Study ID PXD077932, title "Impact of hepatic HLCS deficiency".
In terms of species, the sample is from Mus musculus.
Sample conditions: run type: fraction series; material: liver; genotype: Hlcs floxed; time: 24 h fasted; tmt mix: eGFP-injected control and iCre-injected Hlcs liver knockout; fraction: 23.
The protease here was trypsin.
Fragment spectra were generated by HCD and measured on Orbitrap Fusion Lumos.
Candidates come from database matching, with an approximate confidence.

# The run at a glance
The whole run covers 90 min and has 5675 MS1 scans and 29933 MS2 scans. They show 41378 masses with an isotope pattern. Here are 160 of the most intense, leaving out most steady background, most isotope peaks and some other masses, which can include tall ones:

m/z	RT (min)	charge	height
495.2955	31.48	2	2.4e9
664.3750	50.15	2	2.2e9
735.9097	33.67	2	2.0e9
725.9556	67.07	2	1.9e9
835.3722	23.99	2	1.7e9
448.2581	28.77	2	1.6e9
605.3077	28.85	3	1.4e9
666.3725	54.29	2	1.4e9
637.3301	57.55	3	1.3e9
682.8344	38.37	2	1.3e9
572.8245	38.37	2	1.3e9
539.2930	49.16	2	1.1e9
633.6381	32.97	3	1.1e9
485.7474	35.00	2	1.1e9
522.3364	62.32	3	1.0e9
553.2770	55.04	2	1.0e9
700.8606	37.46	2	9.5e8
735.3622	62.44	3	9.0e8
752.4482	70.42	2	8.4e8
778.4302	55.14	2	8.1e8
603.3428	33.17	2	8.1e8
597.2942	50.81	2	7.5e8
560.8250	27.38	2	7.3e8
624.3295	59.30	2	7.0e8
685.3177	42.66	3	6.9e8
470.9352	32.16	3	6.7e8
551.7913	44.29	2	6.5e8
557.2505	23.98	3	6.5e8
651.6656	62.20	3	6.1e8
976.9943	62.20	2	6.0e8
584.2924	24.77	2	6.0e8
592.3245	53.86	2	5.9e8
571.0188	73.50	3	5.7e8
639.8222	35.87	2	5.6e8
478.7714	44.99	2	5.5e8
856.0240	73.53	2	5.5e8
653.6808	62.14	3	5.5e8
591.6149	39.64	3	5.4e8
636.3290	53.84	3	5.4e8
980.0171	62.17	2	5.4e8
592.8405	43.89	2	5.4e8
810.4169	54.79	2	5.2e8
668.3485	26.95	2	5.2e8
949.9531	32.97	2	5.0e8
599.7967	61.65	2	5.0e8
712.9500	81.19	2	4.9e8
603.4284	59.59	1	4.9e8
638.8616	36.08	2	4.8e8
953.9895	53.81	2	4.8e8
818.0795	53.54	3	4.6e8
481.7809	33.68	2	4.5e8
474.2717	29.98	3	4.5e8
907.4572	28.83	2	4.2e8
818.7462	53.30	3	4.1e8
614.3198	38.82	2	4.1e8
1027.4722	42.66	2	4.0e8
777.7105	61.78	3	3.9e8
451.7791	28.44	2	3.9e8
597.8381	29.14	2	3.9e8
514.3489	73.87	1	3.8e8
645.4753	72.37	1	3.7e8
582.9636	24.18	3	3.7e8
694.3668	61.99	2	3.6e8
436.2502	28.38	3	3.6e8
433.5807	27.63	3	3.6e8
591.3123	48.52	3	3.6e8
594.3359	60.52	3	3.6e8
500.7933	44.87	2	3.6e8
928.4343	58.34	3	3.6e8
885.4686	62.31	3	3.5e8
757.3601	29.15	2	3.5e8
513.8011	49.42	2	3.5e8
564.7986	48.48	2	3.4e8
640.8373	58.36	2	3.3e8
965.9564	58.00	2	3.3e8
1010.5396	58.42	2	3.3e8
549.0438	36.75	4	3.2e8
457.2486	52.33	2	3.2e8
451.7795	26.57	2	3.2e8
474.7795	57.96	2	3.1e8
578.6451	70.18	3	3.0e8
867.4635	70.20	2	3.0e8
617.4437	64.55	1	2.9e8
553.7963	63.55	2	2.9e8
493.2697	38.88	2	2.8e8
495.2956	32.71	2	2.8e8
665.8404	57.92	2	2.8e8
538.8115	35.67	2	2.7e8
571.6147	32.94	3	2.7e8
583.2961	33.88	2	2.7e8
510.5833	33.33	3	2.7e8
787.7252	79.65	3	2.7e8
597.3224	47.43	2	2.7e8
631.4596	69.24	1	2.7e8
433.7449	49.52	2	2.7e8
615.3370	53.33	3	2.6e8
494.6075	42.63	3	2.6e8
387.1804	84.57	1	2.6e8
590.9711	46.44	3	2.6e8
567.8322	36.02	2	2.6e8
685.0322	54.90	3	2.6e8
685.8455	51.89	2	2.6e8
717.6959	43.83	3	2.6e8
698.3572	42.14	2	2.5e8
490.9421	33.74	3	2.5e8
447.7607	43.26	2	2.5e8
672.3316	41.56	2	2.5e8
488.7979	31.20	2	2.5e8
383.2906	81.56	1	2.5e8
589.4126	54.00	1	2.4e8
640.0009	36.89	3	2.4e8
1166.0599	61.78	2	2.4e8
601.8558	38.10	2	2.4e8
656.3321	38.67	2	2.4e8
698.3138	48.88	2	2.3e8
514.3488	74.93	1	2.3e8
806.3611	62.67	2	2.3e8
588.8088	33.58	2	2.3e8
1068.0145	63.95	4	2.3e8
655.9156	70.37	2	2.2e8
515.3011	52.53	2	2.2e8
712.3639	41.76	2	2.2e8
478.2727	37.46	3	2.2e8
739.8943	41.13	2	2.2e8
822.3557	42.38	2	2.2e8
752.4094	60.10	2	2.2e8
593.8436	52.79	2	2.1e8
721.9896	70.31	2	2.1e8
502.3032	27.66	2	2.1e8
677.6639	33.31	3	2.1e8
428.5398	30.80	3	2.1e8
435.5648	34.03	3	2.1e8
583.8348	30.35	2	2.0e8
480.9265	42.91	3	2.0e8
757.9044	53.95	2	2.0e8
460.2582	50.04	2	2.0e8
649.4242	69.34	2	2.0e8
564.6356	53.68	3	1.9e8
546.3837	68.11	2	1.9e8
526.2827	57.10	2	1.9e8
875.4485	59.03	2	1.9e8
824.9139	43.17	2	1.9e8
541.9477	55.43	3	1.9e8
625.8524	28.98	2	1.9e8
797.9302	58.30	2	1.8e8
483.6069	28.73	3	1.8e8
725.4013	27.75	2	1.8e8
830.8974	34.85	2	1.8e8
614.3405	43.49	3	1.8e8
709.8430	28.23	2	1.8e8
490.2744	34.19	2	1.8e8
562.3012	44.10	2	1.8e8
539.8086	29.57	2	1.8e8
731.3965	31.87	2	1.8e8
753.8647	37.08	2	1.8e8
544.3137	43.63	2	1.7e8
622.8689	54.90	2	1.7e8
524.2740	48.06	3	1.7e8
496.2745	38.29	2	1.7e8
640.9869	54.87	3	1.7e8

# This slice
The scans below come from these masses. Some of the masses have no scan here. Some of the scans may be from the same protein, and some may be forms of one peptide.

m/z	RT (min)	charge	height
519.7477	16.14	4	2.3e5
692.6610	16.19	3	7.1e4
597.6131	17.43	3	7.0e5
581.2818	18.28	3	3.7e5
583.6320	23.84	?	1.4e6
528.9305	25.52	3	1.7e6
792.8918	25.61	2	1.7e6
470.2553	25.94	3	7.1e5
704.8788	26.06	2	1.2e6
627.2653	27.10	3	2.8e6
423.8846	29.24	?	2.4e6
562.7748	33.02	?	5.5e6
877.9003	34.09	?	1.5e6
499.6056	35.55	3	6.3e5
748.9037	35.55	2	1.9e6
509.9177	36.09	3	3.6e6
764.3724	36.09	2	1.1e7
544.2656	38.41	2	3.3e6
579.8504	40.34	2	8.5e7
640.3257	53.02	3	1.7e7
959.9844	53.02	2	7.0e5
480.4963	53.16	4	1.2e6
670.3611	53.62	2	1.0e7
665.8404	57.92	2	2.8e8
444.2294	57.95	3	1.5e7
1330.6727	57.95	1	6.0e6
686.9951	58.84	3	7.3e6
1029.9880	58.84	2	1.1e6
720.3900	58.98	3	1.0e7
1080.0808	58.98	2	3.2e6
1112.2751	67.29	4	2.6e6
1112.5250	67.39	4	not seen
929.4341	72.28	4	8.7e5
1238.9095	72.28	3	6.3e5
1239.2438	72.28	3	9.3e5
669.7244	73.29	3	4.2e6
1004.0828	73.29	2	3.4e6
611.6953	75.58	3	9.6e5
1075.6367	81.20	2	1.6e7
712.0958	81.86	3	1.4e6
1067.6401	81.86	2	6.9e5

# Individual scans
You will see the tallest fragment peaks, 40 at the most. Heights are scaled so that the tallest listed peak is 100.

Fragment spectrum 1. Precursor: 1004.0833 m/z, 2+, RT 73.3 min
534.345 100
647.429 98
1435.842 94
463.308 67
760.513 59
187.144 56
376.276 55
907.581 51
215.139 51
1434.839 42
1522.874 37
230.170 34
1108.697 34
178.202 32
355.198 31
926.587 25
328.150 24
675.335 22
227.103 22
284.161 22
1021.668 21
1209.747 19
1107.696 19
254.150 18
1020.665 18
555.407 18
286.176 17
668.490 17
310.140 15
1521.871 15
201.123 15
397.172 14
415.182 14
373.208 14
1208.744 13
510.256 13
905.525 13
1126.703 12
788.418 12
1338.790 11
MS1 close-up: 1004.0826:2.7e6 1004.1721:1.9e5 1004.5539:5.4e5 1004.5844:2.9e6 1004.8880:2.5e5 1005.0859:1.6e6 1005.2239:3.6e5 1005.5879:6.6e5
Peak identities: 376.276 [y1] | 463.308 [y2] | 534.345 [y3] | 647.429 [y4] | 760.513 [y5] | 907.581 [y6] | 1020.665 [y7] | 1107.696 [y8] | 1208.744 [y9] | 1434.839 [y11] | 1521.871 [y12] | 215.139 [b2] | 286.176 [b3] | 373.208 [b4] | 355.198 [b4-H2O] | 187.144 [a2] | 201.123 [internal SL] | 227.103 [internal PE] | 310.140 [internal PET-H2O] | 328.150 [internal PET] | 415.182 [internal SPET] | 675.335 [internal PETSLF] | 230.170 [whole tag] | 1021.668 [y7 13C] | 1209.747 [y9 13C]
Hits: {"TLASLSPETSLFIIASK(tmt)": 0.99}

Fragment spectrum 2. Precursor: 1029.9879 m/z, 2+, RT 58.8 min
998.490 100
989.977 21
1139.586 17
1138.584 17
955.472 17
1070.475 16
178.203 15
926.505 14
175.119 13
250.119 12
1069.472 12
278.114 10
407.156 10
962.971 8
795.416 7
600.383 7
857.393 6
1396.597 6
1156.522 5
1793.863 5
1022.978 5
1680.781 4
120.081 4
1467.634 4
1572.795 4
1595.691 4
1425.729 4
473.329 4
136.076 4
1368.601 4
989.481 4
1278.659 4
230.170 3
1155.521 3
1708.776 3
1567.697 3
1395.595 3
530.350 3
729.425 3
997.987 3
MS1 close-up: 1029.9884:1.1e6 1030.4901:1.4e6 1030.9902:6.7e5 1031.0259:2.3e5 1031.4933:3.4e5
Peak identities: 175.119 [y1] | 600.383 [y5] | 729.425 [y6] | 278.114 [b2] | 407.156 [b3] | 857.393 [b6] | 1069.472 [b8] | 926.505 [y8-CH4SO] | 1138.584 [y10-CH4SO] | 1395.595 [b11-CH4SO] | 250.119 [a2] | 997.987 [precursor-CH4SO^2] | 120.081 [imm F] | 136.076 [imm Y] | 1139.586 [y10-CH4SO 13C]
Hits: {"NYEFFRPDNM(ox)EAQLIR": 0.90}

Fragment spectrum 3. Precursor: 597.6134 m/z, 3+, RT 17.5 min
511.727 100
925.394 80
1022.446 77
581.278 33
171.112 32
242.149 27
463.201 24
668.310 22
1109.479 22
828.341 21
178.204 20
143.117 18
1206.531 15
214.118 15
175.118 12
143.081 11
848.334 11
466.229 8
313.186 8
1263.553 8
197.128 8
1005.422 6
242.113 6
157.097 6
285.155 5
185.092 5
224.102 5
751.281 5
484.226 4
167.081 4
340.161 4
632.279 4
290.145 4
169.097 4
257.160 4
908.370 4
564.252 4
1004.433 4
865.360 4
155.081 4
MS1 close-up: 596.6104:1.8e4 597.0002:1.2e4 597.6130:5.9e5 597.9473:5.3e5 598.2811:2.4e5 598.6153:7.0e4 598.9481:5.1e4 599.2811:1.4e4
Peak identities: 175.118 [y1] | 290.145 [y2] | 484.226 [y4] | 581.278 [y5] | 668.310 [y6] | 828.341 [y7] | 925.394 [y8] | 463.201 [y8^2] | 1022.446 [y9] | 511.727 [y9^2] | 1109.479 [y10] | 1206.531 [y11] | 1263.553 [y12] | 632.279 [y12^2] | 171.112 [b2] | 242.149 [b3] | 313.186 [b4] | 564.252 [y5-NH3] | 908.370 [y8-NH3] | 1004.433 [y9-H2O] | 1005.422 [y9-NH3] | 143.117 [a2] | 143.081 [internal AA] | 155.081 [internal GP] | 157.097 [internal PS-CO] | 167.081 [internal PS-H2O] | 185.092 [internal PS] | 214.118 [internal AAA] | 224.102 [internal SGP-H2O] | 242.113 [internal SGP] | 285.155 [internal AAAA]
Hits: {"VAAAAGSGPSPPC(cam)SPGHDR": 0.99}

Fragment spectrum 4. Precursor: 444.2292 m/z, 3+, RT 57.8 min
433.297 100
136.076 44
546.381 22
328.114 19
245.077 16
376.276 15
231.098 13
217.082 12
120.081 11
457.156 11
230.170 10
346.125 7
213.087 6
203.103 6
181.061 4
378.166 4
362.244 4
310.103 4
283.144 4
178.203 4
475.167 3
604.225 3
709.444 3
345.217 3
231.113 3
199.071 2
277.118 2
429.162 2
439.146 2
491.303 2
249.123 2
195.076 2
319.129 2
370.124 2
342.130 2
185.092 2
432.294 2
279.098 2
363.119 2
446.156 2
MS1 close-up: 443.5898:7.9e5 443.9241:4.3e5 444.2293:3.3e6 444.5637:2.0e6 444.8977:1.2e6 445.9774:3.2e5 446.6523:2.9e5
Peak identities: 376.276 [y1] | 433.297 [y2] | 546.381 [y3] | 709.444 [y4] | 245.077 [b2] | 346.125 [b3] | 475.167 [b4] | 328.114 [b3-H2O] | 457.156 [b4-H2O] | 604.225 [b5-H2O] | 217.082 [a2] | 203.103 [internal ET-CO] | 213.087 [internal ET-H2O] | 231.098 [internal ET] | 249.123 [internal EF-CO] | 277.118 [internal EF] | 378.166 [internal TEF] | 120.081 [imm F] | 136.076 [imm Y] | 230.170 [whole tag]
Hits: {"DETEFYLGK(tmt)": 0.99}

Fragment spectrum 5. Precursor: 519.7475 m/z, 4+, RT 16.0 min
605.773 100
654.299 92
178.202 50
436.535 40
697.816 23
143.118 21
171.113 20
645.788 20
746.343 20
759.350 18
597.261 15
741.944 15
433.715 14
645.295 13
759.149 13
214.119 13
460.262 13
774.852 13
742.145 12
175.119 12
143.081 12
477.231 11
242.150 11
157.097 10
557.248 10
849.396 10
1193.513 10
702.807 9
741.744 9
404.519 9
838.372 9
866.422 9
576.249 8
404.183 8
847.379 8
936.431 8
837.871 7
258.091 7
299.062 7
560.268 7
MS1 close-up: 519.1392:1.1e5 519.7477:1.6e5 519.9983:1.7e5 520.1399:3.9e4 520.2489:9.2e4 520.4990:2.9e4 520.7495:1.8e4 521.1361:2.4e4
Compared with scan 3, this peptide measures about 285.14 Da heavier. Shared peaks include scan 3's b2, b3 and y1. Moved by the same mass, divided by the ion's charge: scan 3's y8^2 to 605.773 (y10^2 here), y9^2 to 654.299 (y11^2 here), y12^2 to 774.852 (y14^2 here).
Peak identities: 175.119 [y1] | 460.262 [y3] | 433.715 [y7^2] | 477.231 [y8^2] | 557.248 [y9^2] | 605.773 [y10^2] | 404.183 [y10^3] | 654.299 [y11^2] | 436.535 [y11^3] | 697.816 [y12^2] | 746.343 [y13^2] | 774.852 [y14^2] | 171.113 [b2] | 242.150 [b3] | 849.396 [y7-NH3] | 936.431 [y8-NH3] | 1193.513 [y10-NH3] | 597.261 [y10-NH3^2] | 645.295 [y11-H2O^2] | 645.788 [y11-NH3^2] | 837.871 [y16-H2O^2] | 838.372 [y16-NH3^2] | 143.118 [a2] | 143.081 [internal AA] | 214.119 [internal AAA] | 258.091 [internal PC(cam)] | 404.519 [y10^3 13C]
Hits: {"VAAAAGSGPSPPC(cam)SPGHDRER": 0.99}

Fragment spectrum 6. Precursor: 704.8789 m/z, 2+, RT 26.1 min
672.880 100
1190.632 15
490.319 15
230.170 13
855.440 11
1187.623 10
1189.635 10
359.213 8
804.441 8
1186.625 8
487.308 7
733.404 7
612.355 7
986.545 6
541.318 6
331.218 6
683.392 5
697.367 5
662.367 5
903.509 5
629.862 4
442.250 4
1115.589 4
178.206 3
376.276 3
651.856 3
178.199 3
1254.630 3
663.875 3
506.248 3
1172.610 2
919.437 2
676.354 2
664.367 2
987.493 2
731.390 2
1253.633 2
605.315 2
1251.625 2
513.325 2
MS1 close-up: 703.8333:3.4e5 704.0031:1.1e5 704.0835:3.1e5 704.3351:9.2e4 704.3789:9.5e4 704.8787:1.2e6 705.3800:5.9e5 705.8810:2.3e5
Peak identities: 376.276 [y1] | 490.319 [y2] | 662.367 [y4] | 733.404 [y5] | 804.441 [y6] | 903.509 [y7] | 359.213 [b1] | 506.248 [b2] | 605.315 [b3] | 676.354 [b4] | 919.437 [b7] | 986.545 [y8-CH4SO] | 442.250 [b2-CH4SO] | 541.318 [b3-CH4SO] | 612.355 [b4-CH4SO] | 683.392 [b5-CH4SO] | 855.440 [b7-CH4SO] | 331.218 [a1] | 672.880 [precursor-CH4SO^2] | 230.170 [whole tag]
Hits: {"(tmt)-EM(ox)VAAGDNK(tmt)": 0.99}

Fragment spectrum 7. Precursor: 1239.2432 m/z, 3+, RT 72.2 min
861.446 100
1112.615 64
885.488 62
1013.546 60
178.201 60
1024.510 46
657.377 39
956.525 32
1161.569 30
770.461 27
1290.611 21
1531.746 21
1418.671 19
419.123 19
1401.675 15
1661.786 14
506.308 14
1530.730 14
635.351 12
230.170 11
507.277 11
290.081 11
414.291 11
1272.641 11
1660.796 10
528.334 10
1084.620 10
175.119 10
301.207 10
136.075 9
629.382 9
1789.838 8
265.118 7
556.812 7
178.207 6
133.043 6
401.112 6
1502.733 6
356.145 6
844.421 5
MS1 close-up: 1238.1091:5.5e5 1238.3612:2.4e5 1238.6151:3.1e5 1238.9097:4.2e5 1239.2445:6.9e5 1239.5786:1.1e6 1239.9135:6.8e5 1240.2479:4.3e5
Peak identities: 175.119 [y1] | 506.308 [y4] | 635.351 [y5] | 861.446 [y7] | 1024.510 [y8] | 1161.569 [y9] | 1290.611 [y10] | 1418.671 [y11] | 1531.746 [y12] | 1660.796 [y13] | 1789.838 [y14] | 301.207 [b1] | 414.291 [b2] | 528.334 [b3] | 657.377 [b4] | 770.461 [b5] | 885.488 [b6] | 956.525 [b7] | 1013.546 [b8] | 1112.615 [b9] | 1272.641 [b10] | 1401.675 [b11] | 1530.730 [b12] | 844.421 [y7-NH3] | 629.382 [a4] | 1084.620 [a9] | 1502.733 [a12] | 265.118 [internal TY] | 290.081 [internal C(cam)E] | 356.145 [internal PEE] | 401.112 [internal C(cam)EE-H2O] | 419.123 [internal C(cam)EE] | 133.043 [imm C(cam)] | 136.075 [imm Y] | 230.170 [whole tag] | 1661.786 [y13 13C]
Hits: {"(tmt)-ALNEIDAGVC(cam)EEMTYEEIQEHYPEEFALR as its M+1 isotope": 0.99}

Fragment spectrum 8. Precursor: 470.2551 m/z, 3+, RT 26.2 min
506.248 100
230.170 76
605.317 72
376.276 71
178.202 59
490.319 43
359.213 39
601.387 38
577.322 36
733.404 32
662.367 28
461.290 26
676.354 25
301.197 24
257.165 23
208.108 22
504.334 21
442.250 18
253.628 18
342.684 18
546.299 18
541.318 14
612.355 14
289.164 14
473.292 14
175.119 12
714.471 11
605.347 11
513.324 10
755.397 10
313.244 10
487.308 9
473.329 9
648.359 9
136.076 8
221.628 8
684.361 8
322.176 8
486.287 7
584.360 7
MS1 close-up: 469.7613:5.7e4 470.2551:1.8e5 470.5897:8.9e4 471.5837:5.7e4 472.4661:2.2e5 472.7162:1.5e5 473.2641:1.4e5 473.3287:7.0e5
Same neutral mass as scan 6, at another charge and at about the same time. Shared peaks include that scan's b1, b2, b3, b4, y1, y2, y4 and y5.
Peak identities: 376.276 [y1] | 490.319 [y2] | 605.347 [y3] | 662.367 [y4] | 733.404 [y5] | 359.213 [b1] | 506.248 [b2] | 605.317 [b3] | 676.354 [b4] | 473.292 [y2-NH3] | 442.250 [b2-CH4SO] | 541.318 [b3-CH4SO] | 612.355 [b4-CH4SO] | 577.322 [a3] | 648.359 [a4] | 230.170 [whole tag]
Hits: {"(tmt)-EM(ox)VAAGDNK(tmt)": 0.99}

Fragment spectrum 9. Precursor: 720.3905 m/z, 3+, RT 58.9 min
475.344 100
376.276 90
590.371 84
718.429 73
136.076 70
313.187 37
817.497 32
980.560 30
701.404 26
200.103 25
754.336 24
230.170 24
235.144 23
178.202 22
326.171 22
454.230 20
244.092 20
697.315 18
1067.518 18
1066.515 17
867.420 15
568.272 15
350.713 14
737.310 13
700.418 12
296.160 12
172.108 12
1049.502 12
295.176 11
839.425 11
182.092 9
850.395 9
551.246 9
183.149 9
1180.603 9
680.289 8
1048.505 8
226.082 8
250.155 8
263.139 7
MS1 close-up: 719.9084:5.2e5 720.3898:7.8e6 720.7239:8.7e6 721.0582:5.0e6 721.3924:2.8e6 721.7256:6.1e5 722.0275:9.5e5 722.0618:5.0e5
Peak identities: 376.276 [y1] | 475.344 [y2] | 590.371 [y3] | 718.429 [y4] | 817.497 [y5] | 980.560 [y6] | 200.103 [b2] | 313.187 [b3] | 1066.515 [b10] | 700.418 [y4-H2O] | 701.404 [y4-NH3] | 350.713 [y4-H2O^2] | 182.092 [b2-H2O] | 295.176 [b3-H2O] | 296.160 [b3-NH3] | 1048.505 [b10-H2O] | 172.108 [a2] | 235.144 [internal YV-CO] | 244.092 [internal DQ] | 263.139 [internal YV] | 326.171 [internal PLD] | 454.230 [internal PLDQ] | 568.272 [internal PLDQN] | 697.315 [internal PLDQNE] | 136.076 [imm Y] | 230.170 [whole tag] | 1067.518 [b10 13C]
Hits: {"QAIPLDQNEGIYVQDVK(tmt)": 0.99}

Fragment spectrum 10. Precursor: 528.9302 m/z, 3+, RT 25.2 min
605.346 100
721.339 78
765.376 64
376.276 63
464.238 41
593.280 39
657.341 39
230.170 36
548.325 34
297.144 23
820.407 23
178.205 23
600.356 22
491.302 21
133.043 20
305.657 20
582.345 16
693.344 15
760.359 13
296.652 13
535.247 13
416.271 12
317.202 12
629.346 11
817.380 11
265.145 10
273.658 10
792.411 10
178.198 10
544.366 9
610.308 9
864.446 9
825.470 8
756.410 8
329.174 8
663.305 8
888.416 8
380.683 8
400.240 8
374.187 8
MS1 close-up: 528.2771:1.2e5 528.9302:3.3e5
Peak identities: 376.276 [y1] | 491.302 [y2] | 548.325 [y3] | 605.346 [y4] | 765.376 [y5] | 864.446 [y6] | 317.202 [b1] | 464.238 [b2] | 593.280 [b3] | 721.339 [b4] | 820.407 [b5] | 374.187 [y5-H2O^2] | 400.240 [b2-CH4SO] | 657.341 [b4-CH4SO] | 756.410 [b5-CH4SO] | 693.344 [a4] | 792.411 [a5] | 133.043 [imm C(cam)] | 230.170 [whole tag]
Hits: {"(tmt)-SM(ox)EQVC(cam)GGDK(tmt)": 0.99}

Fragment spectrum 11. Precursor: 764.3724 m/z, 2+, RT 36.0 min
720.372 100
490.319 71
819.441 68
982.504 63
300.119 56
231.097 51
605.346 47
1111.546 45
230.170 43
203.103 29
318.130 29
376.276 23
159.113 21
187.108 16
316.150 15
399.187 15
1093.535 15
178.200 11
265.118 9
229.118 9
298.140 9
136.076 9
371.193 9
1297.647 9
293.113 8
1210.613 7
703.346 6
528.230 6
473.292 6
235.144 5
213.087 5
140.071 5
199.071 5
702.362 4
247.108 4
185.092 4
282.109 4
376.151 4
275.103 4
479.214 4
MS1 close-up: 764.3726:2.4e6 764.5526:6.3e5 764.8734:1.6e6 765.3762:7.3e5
Peak identities: 376.276 [y1] | 490.319 [y2] | 605.346 [y3] | 720.372 [y4] | 819.441 [y5] | 982.504 [y6] | 1111.546 [y7] | 1210.613 [y8] | 1297.647 [y9] | 231.097 [b2] | 318.130 [b3] | 473.292 [y2-NH3] | 702.362 [y4-H2O] | 703.346 [y4-NH3] | 1093.535 [y7-H2O] | 213.087 [b2-H2O] | 300.119 [b3-H2O] | 399.187 [b4-H2O] | 528.230 [b5-H2O] | 203.103 [a2] | 159.113 [internal SV-CO] | 187.108 [internal SV] | 229.118 [internal VE] | 265.118 [internal EY-CO] | 275.103 [internal EY-H2O] | 293.113 [internal EY] | 298.140 [internal ESV-H2O] | 316.150 [internal ESV] | 479.214 [internal SVEY] | 136.076 [imm Y] | 230.170 [whole tag]
Hits: {"TESVEYVDDNK(tmt)": 0.99}

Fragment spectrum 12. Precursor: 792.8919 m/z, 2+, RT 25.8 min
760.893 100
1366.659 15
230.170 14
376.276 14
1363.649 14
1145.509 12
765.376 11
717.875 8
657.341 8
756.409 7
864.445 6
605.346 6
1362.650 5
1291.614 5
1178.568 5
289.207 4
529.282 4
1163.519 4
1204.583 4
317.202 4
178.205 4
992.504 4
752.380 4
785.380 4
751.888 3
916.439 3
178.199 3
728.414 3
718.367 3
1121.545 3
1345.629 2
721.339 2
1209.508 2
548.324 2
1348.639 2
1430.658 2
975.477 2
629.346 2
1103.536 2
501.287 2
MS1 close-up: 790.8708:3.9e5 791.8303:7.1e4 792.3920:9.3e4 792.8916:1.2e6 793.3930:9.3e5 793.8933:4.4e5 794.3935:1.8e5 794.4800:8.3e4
The same neutral mass as scan 10, in a different charge state. Recurring here: that scan's b1, b4, y1, y3, y4, y5 and y6.
Peak identities: 376.276 [y1] | 548.324 [y3] | 605.346 [y4] | 765.376 [y5] | 864.445 [y6] | 992.504 [y7] | 1121.545 [y8] | 317.202 [b1] | 721.339 [b4] | 1209.508 [b9] | 975.477 [y7-NH3] | 1103.536 [y8-H2O] | 1204.583 [y9-CH4SO] | 529.282 [b3-CH4SO] | 657.341 [b4-CH4SO] | 756.409 [b5-CH4SO] | 916.439 [b6-CH4SO] | 1145.509 [b9-CH4SO] | 289.207 [a1] | 760.893 [precursor-CH4SO^2] | 230.170 [whole tag]
Hits: {"(tmt)-SM(ox)EQVC(cam)GGDK(tmt)": 0.99}

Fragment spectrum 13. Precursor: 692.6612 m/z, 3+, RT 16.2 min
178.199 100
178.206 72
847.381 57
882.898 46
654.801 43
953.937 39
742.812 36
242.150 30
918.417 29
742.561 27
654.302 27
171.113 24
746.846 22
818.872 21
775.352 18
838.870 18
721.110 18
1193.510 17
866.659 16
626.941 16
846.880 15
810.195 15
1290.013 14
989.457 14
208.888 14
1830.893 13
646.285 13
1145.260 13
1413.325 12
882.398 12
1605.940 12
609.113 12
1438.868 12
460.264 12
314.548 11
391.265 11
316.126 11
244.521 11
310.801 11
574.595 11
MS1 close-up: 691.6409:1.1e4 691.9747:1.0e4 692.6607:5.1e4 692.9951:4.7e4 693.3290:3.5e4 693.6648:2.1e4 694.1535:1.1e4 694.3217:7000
Same neutral mass as scan 5, at another charge and at about the same time. Recurring here: scan 5's b2, b3, y3 and y11^2.
Peak identities: 460.264 [y3] | 654.302 [y11^2] | 846.880 [y16^2] | 882.398 [y17^2] | 171.113 [b2] | 242.150 [b3] | 1193.510 [y10-NH3] | 654.801 [y11^2 13C]
Hits: {"VAAAAGSGPSPPC(cam)SPGHDRER": 0.90}

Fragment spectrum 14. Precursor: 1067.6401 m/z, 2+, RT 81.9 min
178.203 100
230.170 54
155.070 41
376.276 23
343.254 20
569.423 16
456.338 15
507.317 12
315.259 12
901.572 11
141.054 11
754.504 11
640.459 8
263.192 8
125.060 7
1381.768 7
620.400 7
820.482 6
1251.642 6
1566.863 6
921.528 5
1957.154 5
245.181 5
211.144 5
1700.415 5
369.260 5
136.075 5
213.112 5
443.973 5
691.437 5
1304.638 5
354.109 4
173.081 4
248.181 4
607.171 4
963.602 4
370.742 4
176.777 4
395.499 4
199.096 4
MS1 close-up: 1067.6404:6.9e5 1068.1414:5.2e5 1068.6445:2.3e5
Peak identities: 376.276 [y1] | 507.317 [y2] | 620.400 [y3] | 691.437 [y4] | 820.482 [y5] | 921.528 [y6] | 343.254 [b1] | 456.338 [b2] | 569.423 [b3] | 640.459 [b4] | 754.504 [b5] | 901.572 [b6] | 315.259 [a1] | 230.170 [whole tag]
Hits: {"(tmt)-ILLANFLAQTEALMK(tmt)": 0.99}

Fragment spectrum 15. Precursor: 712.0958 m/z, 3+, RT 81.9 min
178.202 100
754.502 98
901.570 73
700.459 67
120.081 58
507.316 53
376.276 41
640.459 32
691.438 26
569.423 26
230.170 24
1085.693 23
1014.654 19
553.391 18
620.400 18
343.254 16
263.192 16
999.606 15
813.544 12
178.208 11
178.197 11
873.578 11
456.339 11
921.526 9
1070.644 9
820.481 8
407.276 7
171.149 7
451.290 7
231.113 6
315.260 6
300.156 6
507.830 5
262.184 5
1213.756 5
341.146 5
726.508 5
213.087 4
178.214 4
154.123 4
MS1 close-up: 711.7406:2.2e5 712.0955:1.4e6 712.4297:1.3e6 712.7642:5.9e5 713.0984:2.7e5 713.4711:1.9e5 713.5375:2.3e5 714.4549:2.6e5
The same neutral mass as scan 14, in a different charge state and at about the same time. The peaks in common include that scan's b5, b6, y1, y2, y3, y4, y5 and y6.
Peak identities: 376.276 [y1] | 507.316 [y2] | 620.400 [y3] | 691.438 [y4] | 820.481 [y5] | 921.526 [y6] | 343.254 [b1] | 456.339 [b2] | 569.423 [b3] | 640.459 [b4] | 754.502 [b5] | 901.570 [b6] | 1014.654 [b7] | 1085.693 [b8] | 1213.756 [b9] | 315.260 [a1] | 726.508 [a5] | 873.578 [a6] | 120.081 [imm F] | 230.170 [whole tag]
Hits: {"(tmt)-ILLANFLAQTEALMK(tmt)": 0.99}

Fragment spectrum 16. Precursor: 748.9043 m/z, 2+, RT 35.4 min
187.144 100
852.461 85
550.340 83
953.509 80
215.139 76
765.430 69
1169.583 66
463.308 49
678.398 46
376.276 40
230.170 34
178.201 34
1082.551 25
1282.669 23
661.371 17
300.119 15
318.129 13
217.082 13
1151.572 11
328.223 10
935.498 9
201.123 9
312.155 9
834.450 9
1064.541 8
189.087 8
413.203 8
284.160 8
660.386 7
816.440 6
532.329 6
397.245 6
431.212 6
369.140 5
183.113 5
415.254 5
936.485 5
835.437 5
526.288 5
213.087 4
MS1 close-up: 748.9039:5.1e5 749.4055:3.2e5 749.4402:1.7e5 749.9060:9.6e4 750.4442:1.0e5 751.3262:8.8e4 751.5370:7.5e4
Peak identities: 376.276 [y1] | 463.308 [y2] | 550.340 [y3] | 678.398 [y4] | 765.430 [y5] | 852.461 [y6] | 953.509 [y7] | 1082.551 [y8] | 1169.583 [y9] | 1282.669 [y10] | 215.139 [b2] | 328.223 [b3] | 415.254 [b4] | 532.329 [y3-H2O] | 660.386 [y4-H2O] | 661.371 [y4-NH3] | 834.450 [y6-H2O] | 835.437 [y6-NH3] | 935.498 [y7-H2O] | 936.485 [y7-NH3] | 1064.541 [y8-H2O] | 1151.572 [y9-H2O] | 397.245 [b4-H2O] | 526.288 [b5-H2O] | 187.144 [a2] | 183.113 [internal LS-H2O] | 189.087 [internal TS] | 201.123 [internal LS] | 217.082 [internal SE] | 300.119 [internal SET-H2O] | 318.129 [internal SET] | 431.212 [internal LSET] | 230.170 [whole tag]
Hits: {"TLLSETSSQSSK(tmt)": 0.99}

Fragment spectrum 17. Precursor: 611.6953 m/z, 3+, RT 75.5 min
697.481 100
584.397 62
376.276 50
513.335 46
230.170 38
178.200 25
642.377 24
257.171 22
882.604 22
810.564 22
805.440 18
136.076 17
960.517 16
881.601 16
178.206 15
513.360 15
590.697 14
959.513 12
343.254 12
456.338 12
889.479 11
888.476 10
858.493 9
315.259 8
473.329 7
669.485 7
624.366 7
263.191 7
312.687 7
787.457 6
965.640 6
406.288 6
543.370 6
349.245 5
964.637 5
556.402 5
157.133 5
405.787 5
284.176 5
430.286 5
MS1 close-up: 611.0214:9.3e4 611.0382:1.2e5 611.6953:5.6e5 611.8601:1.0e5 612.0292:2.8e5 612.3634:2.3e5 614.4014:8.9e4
Peak identities: 376.276 [y1] | 513.335 [y2] | 257.171 [y2^2] | 642.377 [y3] | 805.440 [y4] | 343.254 [b1] | 456.338 [b2] | 513.360 [b3] | 584.397 [b4] | 697.481 [b5] | 810.564 [b6] | 881.601 [b7] | 624.366 [y3-H2O] | 312.687 [y3-H2O^2] | 888.476 [y5-CH4SO] | 959.513 [y6-CH4SO] | 964.637 [b8-CH4SO] | 315.259 [a1] | 556.402 [a4] | 669.485 [a5] | 136.076 [imm Y] | 230.170 [whole tag] | 889.479 [y5-CH4SO 13C] | 965.640 [b8-CH4SO 13C]
Hits: {"(tmt)-ILGALIAM(ox)YEHK(tmt)": 0.99}

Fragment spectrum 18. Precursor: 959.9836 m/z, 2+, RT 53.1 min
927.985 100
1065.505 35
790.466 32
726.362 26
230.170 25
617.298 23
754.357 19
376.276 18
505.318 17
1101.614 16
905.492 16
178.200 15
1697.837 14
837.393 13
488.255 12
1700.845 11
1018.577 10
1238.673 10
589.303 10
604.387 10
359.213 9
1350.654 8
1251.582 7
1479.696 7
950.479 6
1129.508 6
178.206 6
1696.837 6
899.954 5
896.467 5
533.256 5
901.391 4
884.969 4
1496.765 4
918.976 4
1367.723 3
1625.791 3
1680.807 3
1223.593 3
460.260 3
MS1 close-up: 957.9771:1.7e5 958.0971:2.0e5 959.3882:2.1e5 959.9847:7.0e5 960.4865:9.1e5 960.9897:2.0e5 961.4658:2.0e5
Peak identities: 376.276 [y1] | 505.318 [y2] | 604.387 [y3] | 790.466 [y4] | 905.492 [y5] | 1018.577 [y6] | 359.213 [b1] | 488.255 [b2] | 617.298 [b3] | 754.357 [b4] | 901.391 [b5] | 1129.508 [b7] | 1101.614 [y7-CH4SO] | 1238.673 [y8-CH4SO] | 1367.723 [y9-CH4SO] | 1496.765 [y10-CH4SO] | 837.393 [b5-CH4SO] | 950.479 [b6-CH4SO] | 1065.505 [b7-CH4SO] | 1251.582 [b8-CH4SO] | 1350.654 [b9-CH4SO] | 1479.696 [b10-CH4SO] | 460.260 [a2] | 589.303 [a3] | 726.362 [a4] | 927.985 [precursor-CH4SO^2] | 230.170 [whole tag]
Hits: {"(tmt)-EEEHM(ox)IDWVEK(tmt)": 0.99}

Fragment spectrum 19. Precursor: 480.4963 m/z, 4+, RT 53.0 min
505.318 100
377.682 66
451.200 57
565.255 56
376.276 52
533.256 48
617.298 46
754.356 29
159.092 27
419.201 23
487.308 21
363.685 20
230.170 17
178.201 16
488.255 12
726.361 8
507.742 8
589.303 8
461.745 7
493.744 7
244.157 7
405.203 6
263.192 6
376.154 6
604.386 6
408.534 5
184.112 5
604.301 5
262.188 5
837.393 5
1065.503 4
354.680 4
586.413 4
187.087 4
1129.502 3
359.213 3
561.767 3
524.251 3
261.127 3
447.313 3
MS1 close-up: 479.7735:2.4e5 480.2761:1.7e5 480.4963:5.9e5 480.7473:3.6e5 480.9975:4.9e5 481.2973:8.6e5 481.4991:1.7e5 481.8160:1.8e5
Same neutral mass as scan 18, in a different charge state and at about the same time. Recurring here: that scan's b1, b2, b3, b4, b7, y1, y2 and y3.
Peak identities: 376.276 [y1] | 505.318 [y2] | 604.386 [y3] | 359.213 [b1] | 488.255 [b2] | 617.298 [b3] | 754.356 [b4] | 377.682 [b4^2] | 451.200 [b5^2] | 507.742 [b6^2] | 1129.502 [b7] | 565.255 [b7^2] | 487.308 [y2-H2O] | 244.157 [y2-H2O^2] | 837.393 [b5-CH4SO] | 1065.503 [b7-CH4SO] | 589.303 [a3] | 726.361 [a4] | 261.127 [internal M(ox)I] | 376.154 [internal M(ox)ID] | 159.092 [imm W] | 230.170 [whole tag]
Hits: {"(tmt)-EEEHM(ox)IDWVEK(tmt)": 0.99}

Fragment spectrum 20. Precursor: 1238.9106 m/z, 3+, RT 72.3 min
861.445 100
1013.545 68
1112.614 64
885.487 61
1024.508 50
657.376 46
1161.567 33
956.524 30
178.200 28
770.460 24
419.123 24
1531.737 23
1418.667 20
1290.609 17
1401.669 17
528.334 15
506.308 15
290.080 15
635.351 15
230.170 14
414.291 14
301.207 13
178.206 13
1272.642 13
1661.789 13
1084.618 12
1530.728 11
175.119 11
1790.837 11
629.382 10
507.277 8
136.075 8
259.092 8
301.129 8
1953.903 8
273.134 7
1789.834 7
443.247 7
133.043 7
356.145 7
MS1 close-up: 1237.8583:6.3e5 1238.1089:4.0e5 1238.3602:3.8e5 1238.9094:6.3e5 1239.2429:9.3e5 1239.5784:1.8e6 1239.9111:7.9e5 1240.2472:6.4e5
Peak identities: 175.119 [y1] | 506.308 [y4] | 635.351 [y5] | 861.445 [y7] | 1024.508 [y8] | 1161.567 [y9] | 1290.609 [y10] | 1418.667 [y11] | 1789.834 [y14] | 301.207 [b1] | 414.291 [b2] | 528.334 [b3] | 657.376 [b4] | 770.460 [b5] | 885.487 [b6] | 956.524 [b7] | 1013.545 [b8] | 1112.614 [b9] | 1272.642 [b10] | 1530.728 [b12] | 629.382 [a4] | 1084.618 [a9] | 259.092 [internal EE] | 273.134 [internal HY-CO] | 290.080 [internal C(cam)E] | 301.129 [internal HY] | 356.145 [internal PEE] | 419.123 [internal C(cam)EE] | 133.043 [imm C(cam)] | 136.075 [imm Y] | 230.170 [whole tag] | 1790.837 [y14 13C]
Hits: {"(tmt)-ALNEIDAGVC(cam)EEMTYEEIQEHYPEEFALR": 0.99}

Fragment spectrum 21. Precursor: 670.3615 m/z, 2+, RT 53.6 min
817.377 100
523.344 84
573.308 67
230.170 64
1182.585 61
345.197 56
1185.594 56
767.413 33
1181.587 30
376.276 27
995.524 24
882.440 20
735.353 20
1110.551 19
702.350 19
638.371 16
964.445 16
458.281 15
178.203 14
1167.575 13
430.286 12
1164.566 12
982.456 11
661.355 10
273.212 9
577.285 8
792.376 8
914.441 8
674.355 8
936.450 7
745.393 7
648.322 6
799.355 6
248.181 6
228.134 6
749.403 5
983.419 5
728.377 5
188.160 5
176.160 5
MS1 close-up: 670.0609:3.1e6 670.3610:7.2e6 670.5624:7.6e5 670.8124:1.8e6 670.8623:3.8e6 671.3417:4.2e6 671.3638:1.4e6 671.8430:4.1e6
Peak identities: 376.276 [y1] | 523.344 [y2] | 638.371 [y3] | 767.413 [y4] | 882.440 [y5] | 995.524 [y6] | 345.197 [b1] | 458.281 [b2] | 573.308 [b3] | 702.350 [b4] | 817.377 [b5] | 964.445 [b6] | 749.403 [y4-H2O] | 430.286 [a2] | 674.355 [a4] | 936.450 [a6] | 661.355 [precursor-H2O^2] | 230.170 [whole tag]
Hits: {"(tmt)-DIDEDFK(tmt)": 0.99}

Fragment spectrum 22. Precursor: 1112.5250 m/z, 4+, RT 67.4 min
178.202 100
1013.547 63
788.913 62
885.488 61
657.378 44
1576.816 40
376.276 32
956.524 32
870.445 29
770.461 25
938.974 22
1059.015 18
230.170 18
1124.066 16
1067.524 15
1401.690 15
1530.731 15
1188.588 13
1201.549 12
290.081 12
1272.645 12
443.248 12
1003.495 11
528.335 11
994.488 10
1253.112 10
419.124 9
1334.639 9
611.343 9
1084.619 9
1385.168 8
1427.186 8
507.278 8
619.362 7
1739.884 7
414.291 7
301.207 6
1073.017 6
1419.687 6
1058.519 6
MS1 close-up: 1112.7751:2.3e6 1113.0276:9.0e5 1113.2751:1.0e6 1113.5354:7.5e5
Peak identities: 376.276 [y1] | 619.362 [y3] | 611.343 [y8^2] | 1576.816 [y11] | 788.913 [y11^2] | 1739.884 [y12] | 870.445 [y12^2] | 938.974 [y13^2] | 1003.495 [y14^2] | 1067.524 [y15^2] | 1124.066 [y16^2] | 1188.588 [y17^2] | 1253.112 [y18^2] | 1334.639 [y19^2] | 1385.168 [y20^2] | 301.207 [b1] | 414.291 [b2] | 528.335 [b3] | 657.378 [b4] | 770.461 [b5] | 885.488 [b6] | 956.524 [b7] | 1013.547 [b8] | 1272.645 [b10] | 1401.690 [b11] | 1530.731 [b12] | 994.488 [y14-H2O^2] | 1058.519 [y15-H2O^2] | 1059.015 [y15-NH3^2] | 290.081 [internal C(cam)E] | 419.124 [internal C(cam)EE] | 230.170 [whole tag]
Hits: {"(tmt)-ALNEIDAGVC(cam)EEM(ox)TYEEIQEHYPEEFALRDQDK(tmt) as its M+1 isotope": 0.99}

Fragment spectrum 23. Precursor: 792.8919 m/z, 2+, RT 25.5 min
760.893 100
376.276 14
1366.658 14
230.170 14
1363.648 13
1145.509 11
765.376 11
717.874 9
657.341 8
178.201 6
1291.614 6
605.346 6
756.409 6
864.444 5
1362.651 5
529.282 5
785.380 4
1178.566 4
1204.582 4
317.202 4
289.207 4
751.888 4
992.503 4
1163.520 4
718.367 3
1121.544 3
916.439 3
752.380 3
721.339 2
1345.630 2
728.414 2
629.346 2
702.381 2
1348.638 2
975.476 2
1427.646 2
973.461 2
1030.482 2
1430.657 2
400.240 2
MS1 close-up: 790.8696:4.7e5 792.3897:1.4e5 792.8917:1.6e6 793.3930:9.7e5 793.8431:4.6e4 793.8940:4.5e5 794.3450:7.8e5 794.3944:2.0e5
The same precursor as scan 12 and at about the same time. Shared peaks include that scan's b1, b4, y1, y4, y5, y6, y7 and y8.
Peak identities: 376.276 [y1] | 605.346 [y4] | 765.376 [y5] | 864.444 [y6] | 992.503 [y7] | 1121.544 [y8] | 317.202 [b1] | 721.339 [b4] | 975.476 [y7-NH3] | 1204.582 [y9-CH4SO] | 400.240 [b2-CH4SO] | 529.282 [b3-CH4SO] | 657.341 [b4-CH4SO] | 756.409 [b5-CH4SO] | 916.439 [b6-CH4SO] | 973.461 [b7-CH4SO] | 1030.482 [b8-CH4SO] | 1145.509 [b9-CH4SO] | 289.207 [a1] | 760.893 [precursor-CH4SO^2] | 230.170 [whole tag]
Hits: {"(tmt)-SM(ox)EQVC(cam)GGDK(tmt)": 0.99}

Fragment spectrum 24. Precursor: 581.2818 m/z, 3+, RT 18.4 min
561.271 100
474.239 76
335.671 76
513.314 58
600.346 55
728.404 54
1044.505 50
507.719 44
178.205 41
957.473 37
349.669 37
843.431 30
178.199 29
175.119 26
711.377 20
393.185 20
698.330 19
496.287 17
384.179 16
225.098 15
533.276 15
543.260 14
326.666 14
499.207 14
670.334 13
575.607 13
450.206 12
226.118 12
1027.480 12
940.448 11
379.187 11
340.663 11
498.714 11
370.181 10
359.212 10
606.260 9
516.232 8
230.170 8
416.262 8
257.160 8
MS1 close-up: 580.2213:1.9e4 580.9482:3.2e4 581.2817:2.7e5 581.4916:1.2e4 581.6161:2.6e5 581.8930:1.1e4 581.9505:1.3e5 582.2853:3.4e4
Peak identities: 175.119 [y1] | 416.262 [y3] | 513.314 [y4] | 257.160 [y4^2] | 600.346 [y5] | 728.404 [y6] | 843.431 [y7] | 957.473 [y8] | 1044.505 [y9] | 359.212 [b1] | 474.239 [b2] | 561.271 [b3] | 698.330 [b4] | 349.669 [b4^2] | 393.185 [b5^2] | 450.206 [b6^2] | 507.719 [b7^2] | 496.287 [y4-NH3] | 711.377 [y6-NH3] | 940.448 [y8-NH3] | 1027.480 [y9-NH3] | 543.260 [b3-H2O] | 340.663 [b4-H2O^2] | 384.179 [b5-H2O^2] | 498.714 [b7-H2O^2] | 499.207 [b7-NH3^2] | 606.260 [b9-H2O^2] | 533.276 [a3] | 670.334 [a4] | 575.607 [precursor-NH3^3] | 225.098 [internal SH] | 226.118 [internal PQ] | 230.170 [whole tag]
Hits: {"(tmt)-EDSHSNDQSPQIR": 0.99}

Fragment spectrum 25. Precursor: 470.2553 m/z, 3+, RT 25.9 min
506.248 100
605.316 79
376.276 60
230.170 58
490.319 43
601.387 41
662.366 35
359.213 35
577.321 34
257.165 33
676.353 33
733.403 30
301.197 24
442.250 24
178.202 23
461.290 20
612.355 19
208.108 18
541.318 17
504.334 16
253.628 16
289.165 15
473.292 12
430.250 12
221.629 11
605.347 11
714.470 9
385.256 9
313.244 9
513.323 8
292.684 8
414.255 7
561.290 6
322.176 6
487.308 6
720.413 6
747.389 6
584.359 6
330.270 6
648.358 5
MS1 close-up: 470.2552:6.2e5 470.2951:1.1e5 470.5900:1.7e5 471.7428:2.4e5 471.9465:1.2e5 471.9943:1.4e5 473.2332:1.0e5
Same precursor as scan 8 and at about the same time. Shared peaks include scan 8's b2, b3, b4, y1, y2, y3, y4 and y5.
Peak identities: 376.276 [y1] | 490.319 [y2] | 605.347 [y3] | 662.366 [y4] | 733.403 [y5] | 359.213 [b1] | 506.248 [b2] | 605.316 [b3] | 676.353 [b4] | 747.389 [b5] | 473.292 [y2-NH3] | 442.250 [b2-CH4SO] | 541.318 [b3-CH4SO] | 612.355 [b4-CH4SO] | 577.321 [a3] | 648.358 [a4] | 230.170 [whole tag]
Hits: {"(tmt)-EM(ox)VAAGDNK(tmt)": 0.99}

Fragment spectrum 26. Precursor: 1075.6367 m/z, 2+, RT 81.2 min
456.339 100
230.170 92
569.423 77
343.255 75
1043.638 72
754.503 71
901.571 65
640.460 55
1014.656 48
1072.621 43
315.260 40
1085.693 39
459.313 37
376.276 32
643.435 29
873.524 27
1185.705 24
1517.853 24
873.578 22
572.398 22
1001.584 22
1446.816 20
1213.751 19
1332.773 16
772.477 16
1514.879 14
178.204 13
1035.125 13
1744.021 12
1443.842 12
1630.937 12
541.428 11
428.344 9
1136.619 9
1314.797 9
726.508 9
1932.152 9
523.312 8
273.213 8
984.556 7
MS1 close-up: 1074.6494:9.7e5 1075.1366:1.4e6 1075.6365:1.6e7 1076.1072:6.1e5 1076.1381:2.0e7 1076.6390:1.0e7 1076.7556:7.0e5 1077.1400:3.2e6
Compared with scan 14, this peptide measures about 15.99 Da heavier. The peaks in common include that scan's b1, b2, b3, b4, b5, b6 and y1. Moved by the same mass: scan 14's y2 to 523.312.
Peak identities: 376.276 [y1] | 523.312 [y2] | 1136.619 [y8] | 343.255 [b1] | 456.339 [b2] | 569.423 [b3] | 640.460 [b4] | 754.503 [b5] | 901.571 [b6] | 1014.656 [b7] | 1085.693 [b8] | 1213.751 [b9] | 1314.797 [b10] | 1443.842 [b11] | 1514.879 [b12] | 459.313 [y2-CH4SO] | 572.398 [y3-CH4SO] | 643.435 [y4-CH4SO] | 772.477 [y5-CH4SO] | 873.524 [y6-CH4SO] | 1001.584 [y7-CH4SO] | 1072.621 [y8-CH4SO] | 1185.705 [y9-CH4SO] | 1332.773 [y10-CH4SO] | 1446.816 [y11-CH4SO] | 1517.853 [y12-CH4SO] | 1630.937 [y13-CH4SO] | 1744.021 [y14-CH4SO] | 315.260 [a1] | 428.344 [a2] | 541.428 [a3] | 726.508 [a5] | 873.578 [a6] | 1043.638 [precursor-CH4SO^2] | 230.170 [whole tag]
Hits: {"(tmt)-ILLANFLAQTEALM(ox)K(tmt)": 0.99}

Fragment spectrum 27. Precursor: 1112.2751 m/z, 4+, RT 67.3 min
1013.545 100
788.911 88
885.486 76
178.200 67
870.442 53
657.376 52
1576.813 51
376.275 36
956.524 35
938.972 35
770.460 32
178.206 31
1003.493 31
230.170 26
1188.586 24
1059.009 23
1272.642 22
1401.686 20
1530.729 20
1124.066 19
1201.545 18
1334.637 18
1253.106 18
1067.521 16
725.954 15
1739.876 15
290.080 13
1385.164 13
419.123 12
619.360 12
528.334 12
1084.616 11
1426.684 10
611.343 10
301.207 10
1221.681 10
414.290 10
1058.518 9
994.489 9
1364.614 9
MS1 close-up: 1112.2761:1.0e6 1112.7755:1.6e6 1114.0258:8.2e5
Relative to scan 20, this peptide measures about 731.36 Da heavier. Shared peaks include scan 20's b3, b4, b5, b6, b7, b8, b10 and b12.
Peak identities: 376.275 [y1] | 619.360 [y3] | 1221.681 [y8] | 611.343 [y8^2] | 1576.813 [y11] | 788.911 [y11^2] | 1739.876 [y12] | 870.442 [y12^2] | 938.972 [y13^2] | 1003.493 [y14^2] | 1067.521 [y15^2] | 1124.066 [y16^2] | 1188.586 [y17^2] | 1253.106 [y18^2] | 1334.637 [y19^2] | 1385.164 [y20^2] | 301.207 [b1] | 414.290 [b2] | 528.334 [b3] | 657.376 [b4] | 770.460 [b5] | 885.486 [b6] | 956.524 [b7] | 1013.545 [b8] | 1272.642 [b10] | 1401.686 [b11] | 1530.729 [b12] | 994.489 [y14-H2O^2] | 1058.518 [y15-H2O^2] | 1059.009 [y15-NH3^2] | 290.080 [internal C(cam)E] | 419.123 [internal C(cam)EE] | 230.170 [whole tag]
Hits: {"(tmt)-ALNEIDAGVC(cam)EEM(ox)TYEEIQEHYPEEFALRDQDK(tmt)": 0.99}

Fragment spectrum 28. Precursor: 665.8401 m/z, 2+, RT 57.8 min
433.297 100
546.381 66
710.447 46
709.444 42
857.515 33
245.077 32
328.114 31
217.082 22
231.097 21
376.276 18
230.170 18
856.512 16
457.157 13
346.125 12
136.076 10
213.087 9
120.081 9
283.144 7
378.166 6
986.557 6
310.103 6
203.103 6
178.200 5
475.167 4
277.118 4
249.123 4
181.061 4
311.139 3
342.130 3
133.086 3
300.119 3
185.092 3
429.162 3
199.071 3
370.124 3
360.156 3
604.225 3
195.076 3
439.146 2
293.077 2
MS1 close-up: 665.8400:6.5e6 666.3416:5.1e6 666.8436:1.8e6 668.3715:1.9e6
The same neutral mass as scan 4, at another charge and at about the same time. The peaks in common include that scan's b2, b3, b4, y1, y2, y3 and y4.
Peak identities: 376.276 [y1] | 433.297 [y2] | 546.381 [y3] | 709.444 [y4] | 856.512 [y5] | 245.077 [b2] | 346.125 [b3] | 475.167 [b4] | 328.114 [b3-H2O] | 457.157 [b4-H2O] | 604.225 [b5-H2O] | 217.082 [a2] | 203.103 [internal ET-CO] | 213.087 [internal ET-H2O] | 231.097 [internal ET] | 249.123 [internal EF-CO] | 277.118 [internal EF] | 283.144 [internal FY-CO] | 311.139 [internal FY] | 360.156 [internal TEF-H2O] | 378.166 [internal TEF] | 120.081 [imm F] | 136.076 [imm Y] | 230.170 [whole tag]
Hits: {"DETEFYLGK(tmt)": 0.99}

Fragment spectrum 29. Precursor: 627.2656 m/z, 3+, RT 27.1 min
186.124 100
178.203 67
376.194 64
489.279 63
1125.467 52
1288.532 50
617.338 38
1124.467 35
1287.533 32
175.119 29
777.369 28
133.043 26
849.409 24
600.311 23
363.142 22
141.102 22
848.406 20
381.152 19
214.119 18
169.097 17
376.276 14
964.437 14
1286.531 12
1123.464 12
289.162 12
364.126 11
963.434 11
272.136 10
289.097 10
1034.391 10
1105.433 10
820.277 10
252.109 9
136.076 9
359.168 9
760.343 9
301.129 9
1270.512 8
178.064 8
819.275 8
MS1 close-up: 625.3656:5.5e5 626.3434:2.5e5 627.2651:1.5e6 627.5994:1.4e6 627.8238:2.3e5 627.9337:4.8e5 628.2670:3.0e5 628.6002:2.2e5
Peak identities: 175.119 [y1] | 289.162 [y2] | 376.194 [y3] | 489.279 [y4] | 617.338 [y5] | 777.369 [y6] | 848.406 [y7] | 963.434 [y8] | 1123.464 [y9] | 1286.531 [y10] | 214.119 [b2] | 272.136 [y2-NH3] | 359.168 [y3-NH3] | 600.311 [y5-NH3] | 760.343 [y6-NH3] | 186.124 [a2] | 252.109 [internal NH] | 289.097 [internal C(cam)Q] | 301.129 [internal HY] | 363.142 [internal ENH-H2O] | 381.152 [internal ENH] | 133.043 [imm C(cam)] | 136.076 [imm Y]
Hits: {"NVENHYC(cam)DAC(cam)QLSNR": 0.99}

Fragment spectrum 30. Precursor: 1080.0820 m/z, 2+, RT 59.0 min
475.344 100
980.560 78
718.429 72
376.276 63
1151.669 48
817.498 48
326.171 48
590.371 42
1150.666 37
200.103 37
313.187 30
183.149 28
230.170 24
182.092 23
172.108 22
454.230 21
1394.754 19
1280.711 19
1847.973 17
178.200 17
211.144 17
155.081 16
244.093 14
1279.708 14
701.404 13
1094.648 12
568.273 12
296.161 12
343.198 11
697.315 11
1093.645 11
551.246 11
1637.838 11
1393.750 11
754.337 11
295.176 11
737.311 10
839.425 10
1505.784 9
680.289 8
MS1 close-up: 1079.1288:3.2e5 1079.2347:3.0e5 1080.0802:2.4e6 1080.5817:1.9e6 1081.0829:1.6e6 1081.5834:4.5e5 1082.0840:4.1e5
Same neutral mass as scan 9, at another charge and at about the same time. Shared peaks include that scan's b2, b3, y1, y2, y3, y4, y5 and y6.
Peak identities: 376.276 [y1] | 475.344 [y2] | 590.371 [y3] | 718.429 [y4] | 817.498 [y5] | 980.560 [y6] | 1093.645 [y7] | 1150.666 [y8] | 1279.708 [y9] | 1393.750 [y10] | 200.103 [b2] | 313.187 [b3] | 701.404 [y4-NH3] | 182.092 [b2-H2O] | 295.176 [b3-H2O] | 296.161 [b3-NH3] | 172.108 [a2] | 183.149 [internal IP-CO] | 211.144 [internal IP] | 244.093 [internal DQ] | 326.171 [internal PLD] | 454.230 [internal PLDQ] | 568.273 [internal PLDQN] | 697.315 [internal PLDQNE] | 230.170 [whole tag] | 1094.648 [y7 13C] | 1151.669 [y8 13C] | 1280.711 [y9 13C]
Hits: {"QAIPLDQNEGIYVQDVK(tmt)": 0.99}

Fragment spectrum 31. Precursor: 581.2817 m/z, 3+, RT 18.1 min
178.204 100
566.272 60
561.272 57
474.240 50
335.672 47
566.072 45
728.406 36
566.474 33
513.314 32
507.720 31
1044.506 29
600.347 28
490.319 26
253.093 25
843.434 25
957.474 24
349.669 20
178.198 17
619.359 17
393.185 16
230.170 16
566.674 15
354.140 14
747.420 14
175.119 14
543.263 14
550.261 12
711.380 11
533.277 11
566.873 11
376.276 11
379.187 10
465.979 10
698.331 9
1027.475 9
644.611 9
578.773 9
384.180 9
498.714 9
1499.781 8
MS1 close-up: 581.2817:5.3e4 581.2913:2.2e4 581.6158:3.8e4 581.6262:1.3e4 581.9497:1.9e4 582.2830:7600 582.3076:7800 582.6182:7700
Same precursor as scan 24 and at about the same time. Shared peaks include scan 24's b7^2, y1, y4, y5, y6, y7, y8 and y9.
Peak identities: 175.119 [y1] | 513.314 [y4] | 600.347 [y5] | 728.406 [y6] | 843.434 [y7] | 957.474 [y8] | 1044.506 [y9] | 474.240 [b2] | 561.272 [b3] | 698.331 [b4] | 349.669 [b4^2] | 393.185 [b5^2] | 507.720 [b7^2] | 711.380 [y6-NH3] | 1027.475 [y9-NH3] | 543.263 [b3-H2O] | 384.180 [b5-H2O^2] | 498.714 [b7-H2O^2] | 533.277 [a3] | 230.170 [whole tag]
Hits: {"(tmt)-EDSHSNDQSPQIR": 0.99}

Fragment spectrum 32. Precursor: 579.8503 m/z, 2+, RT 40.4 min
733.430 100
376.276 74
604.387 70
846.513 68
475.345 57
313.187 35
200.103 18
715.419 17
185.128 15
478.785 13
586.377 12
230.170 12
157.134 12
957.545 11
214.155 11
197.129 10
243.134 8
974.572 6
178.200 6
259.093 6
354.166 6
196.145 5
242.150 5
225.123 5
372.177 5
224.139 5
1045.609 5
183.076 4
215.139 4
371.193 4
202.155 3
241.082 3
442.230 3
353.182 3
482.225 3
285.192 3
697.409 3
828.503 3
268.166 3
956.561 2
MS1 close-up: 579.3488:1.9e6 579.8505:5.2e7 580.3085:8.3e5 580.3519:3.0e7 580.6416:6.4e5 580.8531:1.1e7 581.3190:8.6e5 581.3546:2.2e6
Peak identities: 376.276 [y1] | 475.345 [y2] | 604.387 [y3] | 733.430 [y4] | 846.513 [y5] | 974.572 [y6] | 1045.609 [y7] | 185.128 [b2] | 313.187 [b3] | 586.377 [y3-H2O] | 715.419 [y4-H2O] | 828.503 [y5-H2O] | 956.561 [y6-H2O] | 957.545 [y6-NH3] | 478.785 [y6-H2O^2] | 157.134 [a2] | 285.192 [a3] | 200.103 [internal AQ] | 214.155 [internal QL-CO] | 215.139 [internal LE-CO] | 225.123 [internal LE-H2O] | 241.082 [internal EE-H2O] | 242.150 [internal QL] | 243.134 [internal LE] | 259.093 [internal EE] | 353.182 [internal QLE-H2O] | 354.166 [internal LEE-H2O] | 371.193 [internal QLE] | 372.177 [internal LEE] | 442.230 [internal AQLE] | 230.170 [whole tag]
Hits: {"IAQLEEVK(tmt)": 0.99}

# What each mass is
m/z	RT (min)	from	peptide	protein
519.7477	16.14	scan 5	VAAAAGSGPSPPC(cam)SPGHDRER	Pi4k2a
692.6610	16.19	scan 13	VAAAAGSGPSPPC(cam)SPGHDRER	Pi4k2a
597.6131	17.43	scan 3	VAAAAGSGPSPPC(cam)SPGHDR	Pi4k2a
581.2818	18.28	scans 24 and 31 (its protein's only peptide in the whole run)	(tmt)-EDSHSNDQSPQIR	Eml4 (rests on one peptide)
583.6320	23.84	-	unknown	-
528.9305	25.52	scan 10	(tmt)-SM(ox)EQVC(cam)GGDK(tmt)	Atl2
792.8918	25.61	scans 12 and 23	(tmt)-SM(ox)EQVC(cam)GGDK(tmt)	Atl2
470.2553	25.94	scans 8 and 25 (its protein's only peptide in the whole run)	(tmt)-EM(ox)VAAGDNK(tmt)	Gls (rests on one peptide)
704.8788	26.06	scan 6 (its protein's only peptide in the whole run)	(tmt)-EM(ox)VAAGDNK(tmt)	Gls (rests on one peptide)
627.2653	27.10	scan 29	NVENHYC(cam)DAC(cam)QLSNR	Ngly1
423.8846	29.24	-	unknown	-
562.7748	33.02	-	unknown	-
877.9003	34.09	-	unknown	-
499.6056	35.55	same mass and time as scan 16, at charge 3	TLLSETSSQSSK(tmt)	Usp24
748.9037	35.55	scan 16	TLLSETSSQSSK(tmt)	Usp24
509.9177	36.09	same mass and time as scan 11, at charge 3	TESVEYVDDNK(tmt)	Lcat
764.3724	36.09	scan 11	TESVEYVDDNK(tmt)	Lcat
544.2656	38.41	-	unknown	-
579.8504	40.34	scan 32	IAQLEEVK(tmt)	Atp5pb
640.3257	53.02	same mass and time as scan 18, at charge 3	(tmt)-EEEHM(ox)IDWVEK(tmt)	Atp5pb
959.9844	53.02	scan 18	(tmt)-EEEHM(ox)IDWVEK(tmt)	Atp5pb
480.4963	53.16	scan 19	(tmt)-EEEHM(ox)IDWVEK(tmt)	Atp5pb
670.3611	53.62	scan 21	(tmt)-DIDEDFK(tmt)	Atl2
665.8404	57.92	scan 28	DETEFYLGK(tmt)	Rpl35a
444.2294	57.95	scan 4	DETEFYLGK(tmt)	Rpl35a
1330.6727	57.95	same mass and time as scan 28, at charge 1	DETEFYLGK(tmt)	Rpl35a
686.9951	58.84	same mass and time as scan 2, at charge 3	NYEFFRPDNM(ox)EAQLIR	Pfkfb1
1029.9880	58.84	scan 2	NYEFFRPDNM(ox)EAQLIR	Pfkfb1
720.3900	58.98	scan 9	QAIPLDQNEGIYVQDVK(tmt)	Mvp
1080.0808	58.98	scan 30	QAIPLDQNEGIYVQDVK(tmt)	Mvp
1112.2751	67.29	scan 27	(tmt)-ALNEIDAGVC(cam)EEM(ox)TYEEIQEHYPEEFALRDQDK(tmt)	Pfkfb1
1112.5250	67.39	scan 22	(tmt)-ALNEIDAGVC(cam)EEM(ox)TYEEIQEHYPEEFALRDQDK(tmt) as its M+1 isotope	Pfkfb1
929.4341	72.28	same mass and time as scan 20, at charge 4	(tmt)-ALNEIDAGVC(cam)EEMTYEEIQEHYPEEFALR	Pfkfb1
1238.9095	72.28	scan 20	(tmt)-ALNEIDAGVC(cam)EEMTYEEIQEHYPEEFALR	Pfkfb1
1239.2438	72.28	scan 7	(tmt)-ALNEIDAGVC(cam)EEMTYEEIQEHYPEEFALR as its M+1 isotope	Pfkfb1
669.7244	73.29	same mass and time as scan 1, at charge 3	TLASLSPETSLFIIASK(tmt)	Gpi
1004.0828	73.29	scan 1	TLASLSPETSLFIIASK(tmt)	Gpi
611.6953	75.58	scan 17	(tmt)-ILGALIAM(ox)YEHK(tmt)	Gpi
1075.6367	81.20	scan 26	(tmt)-ILLANFLAQTEALM(ox)K(tmt)	Gpi
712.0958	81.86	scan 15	(tmt)-ILLANFLAQTEALMK(tmt)	Gpi
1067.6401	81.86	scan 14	(tmt)-ILLANFLAQTEALMK(tmt)	Gpi

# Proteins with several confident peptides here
- Scans 1, 14, 15, 17 and 26: 3 peptides of Glucose-6-phosphate isomerase (Gpi, P06745). These scans cover residues 195-211, 424-438 and 486-497 of its 558 residues.
- Scans 2, 7, 20, 22 and 27: 3 peptides of 6-phosphofructo-2-kinase/fructose-2,6-bisphosphatase 1 (Pfkfb1, P70266). These scans cover residues 90-105 and 325-357 of its 471 residues.
- Scans 3, 5 and 13: 2 peptides of Phosphatidylinositol 4-kinase type 2-alpha (Pi4k2a, Q2TBE6). These scans cover residues 38-58 of its 479 residues.
- Scans 10, 12, 21 and 23: 2 peptides of Atlastin-2 (Atl2, Q6PA06). These scans cover residues 315-321 and 397-406 of its 583 residues.
- Scans 18, 19 and 32: 2 peptides of ATP synthase peripheral stalk subunit b, mitochondrial (Atp5pb, Q9CQQ7). These scans cover residues 132-139 and 211-221 of its 256 residues.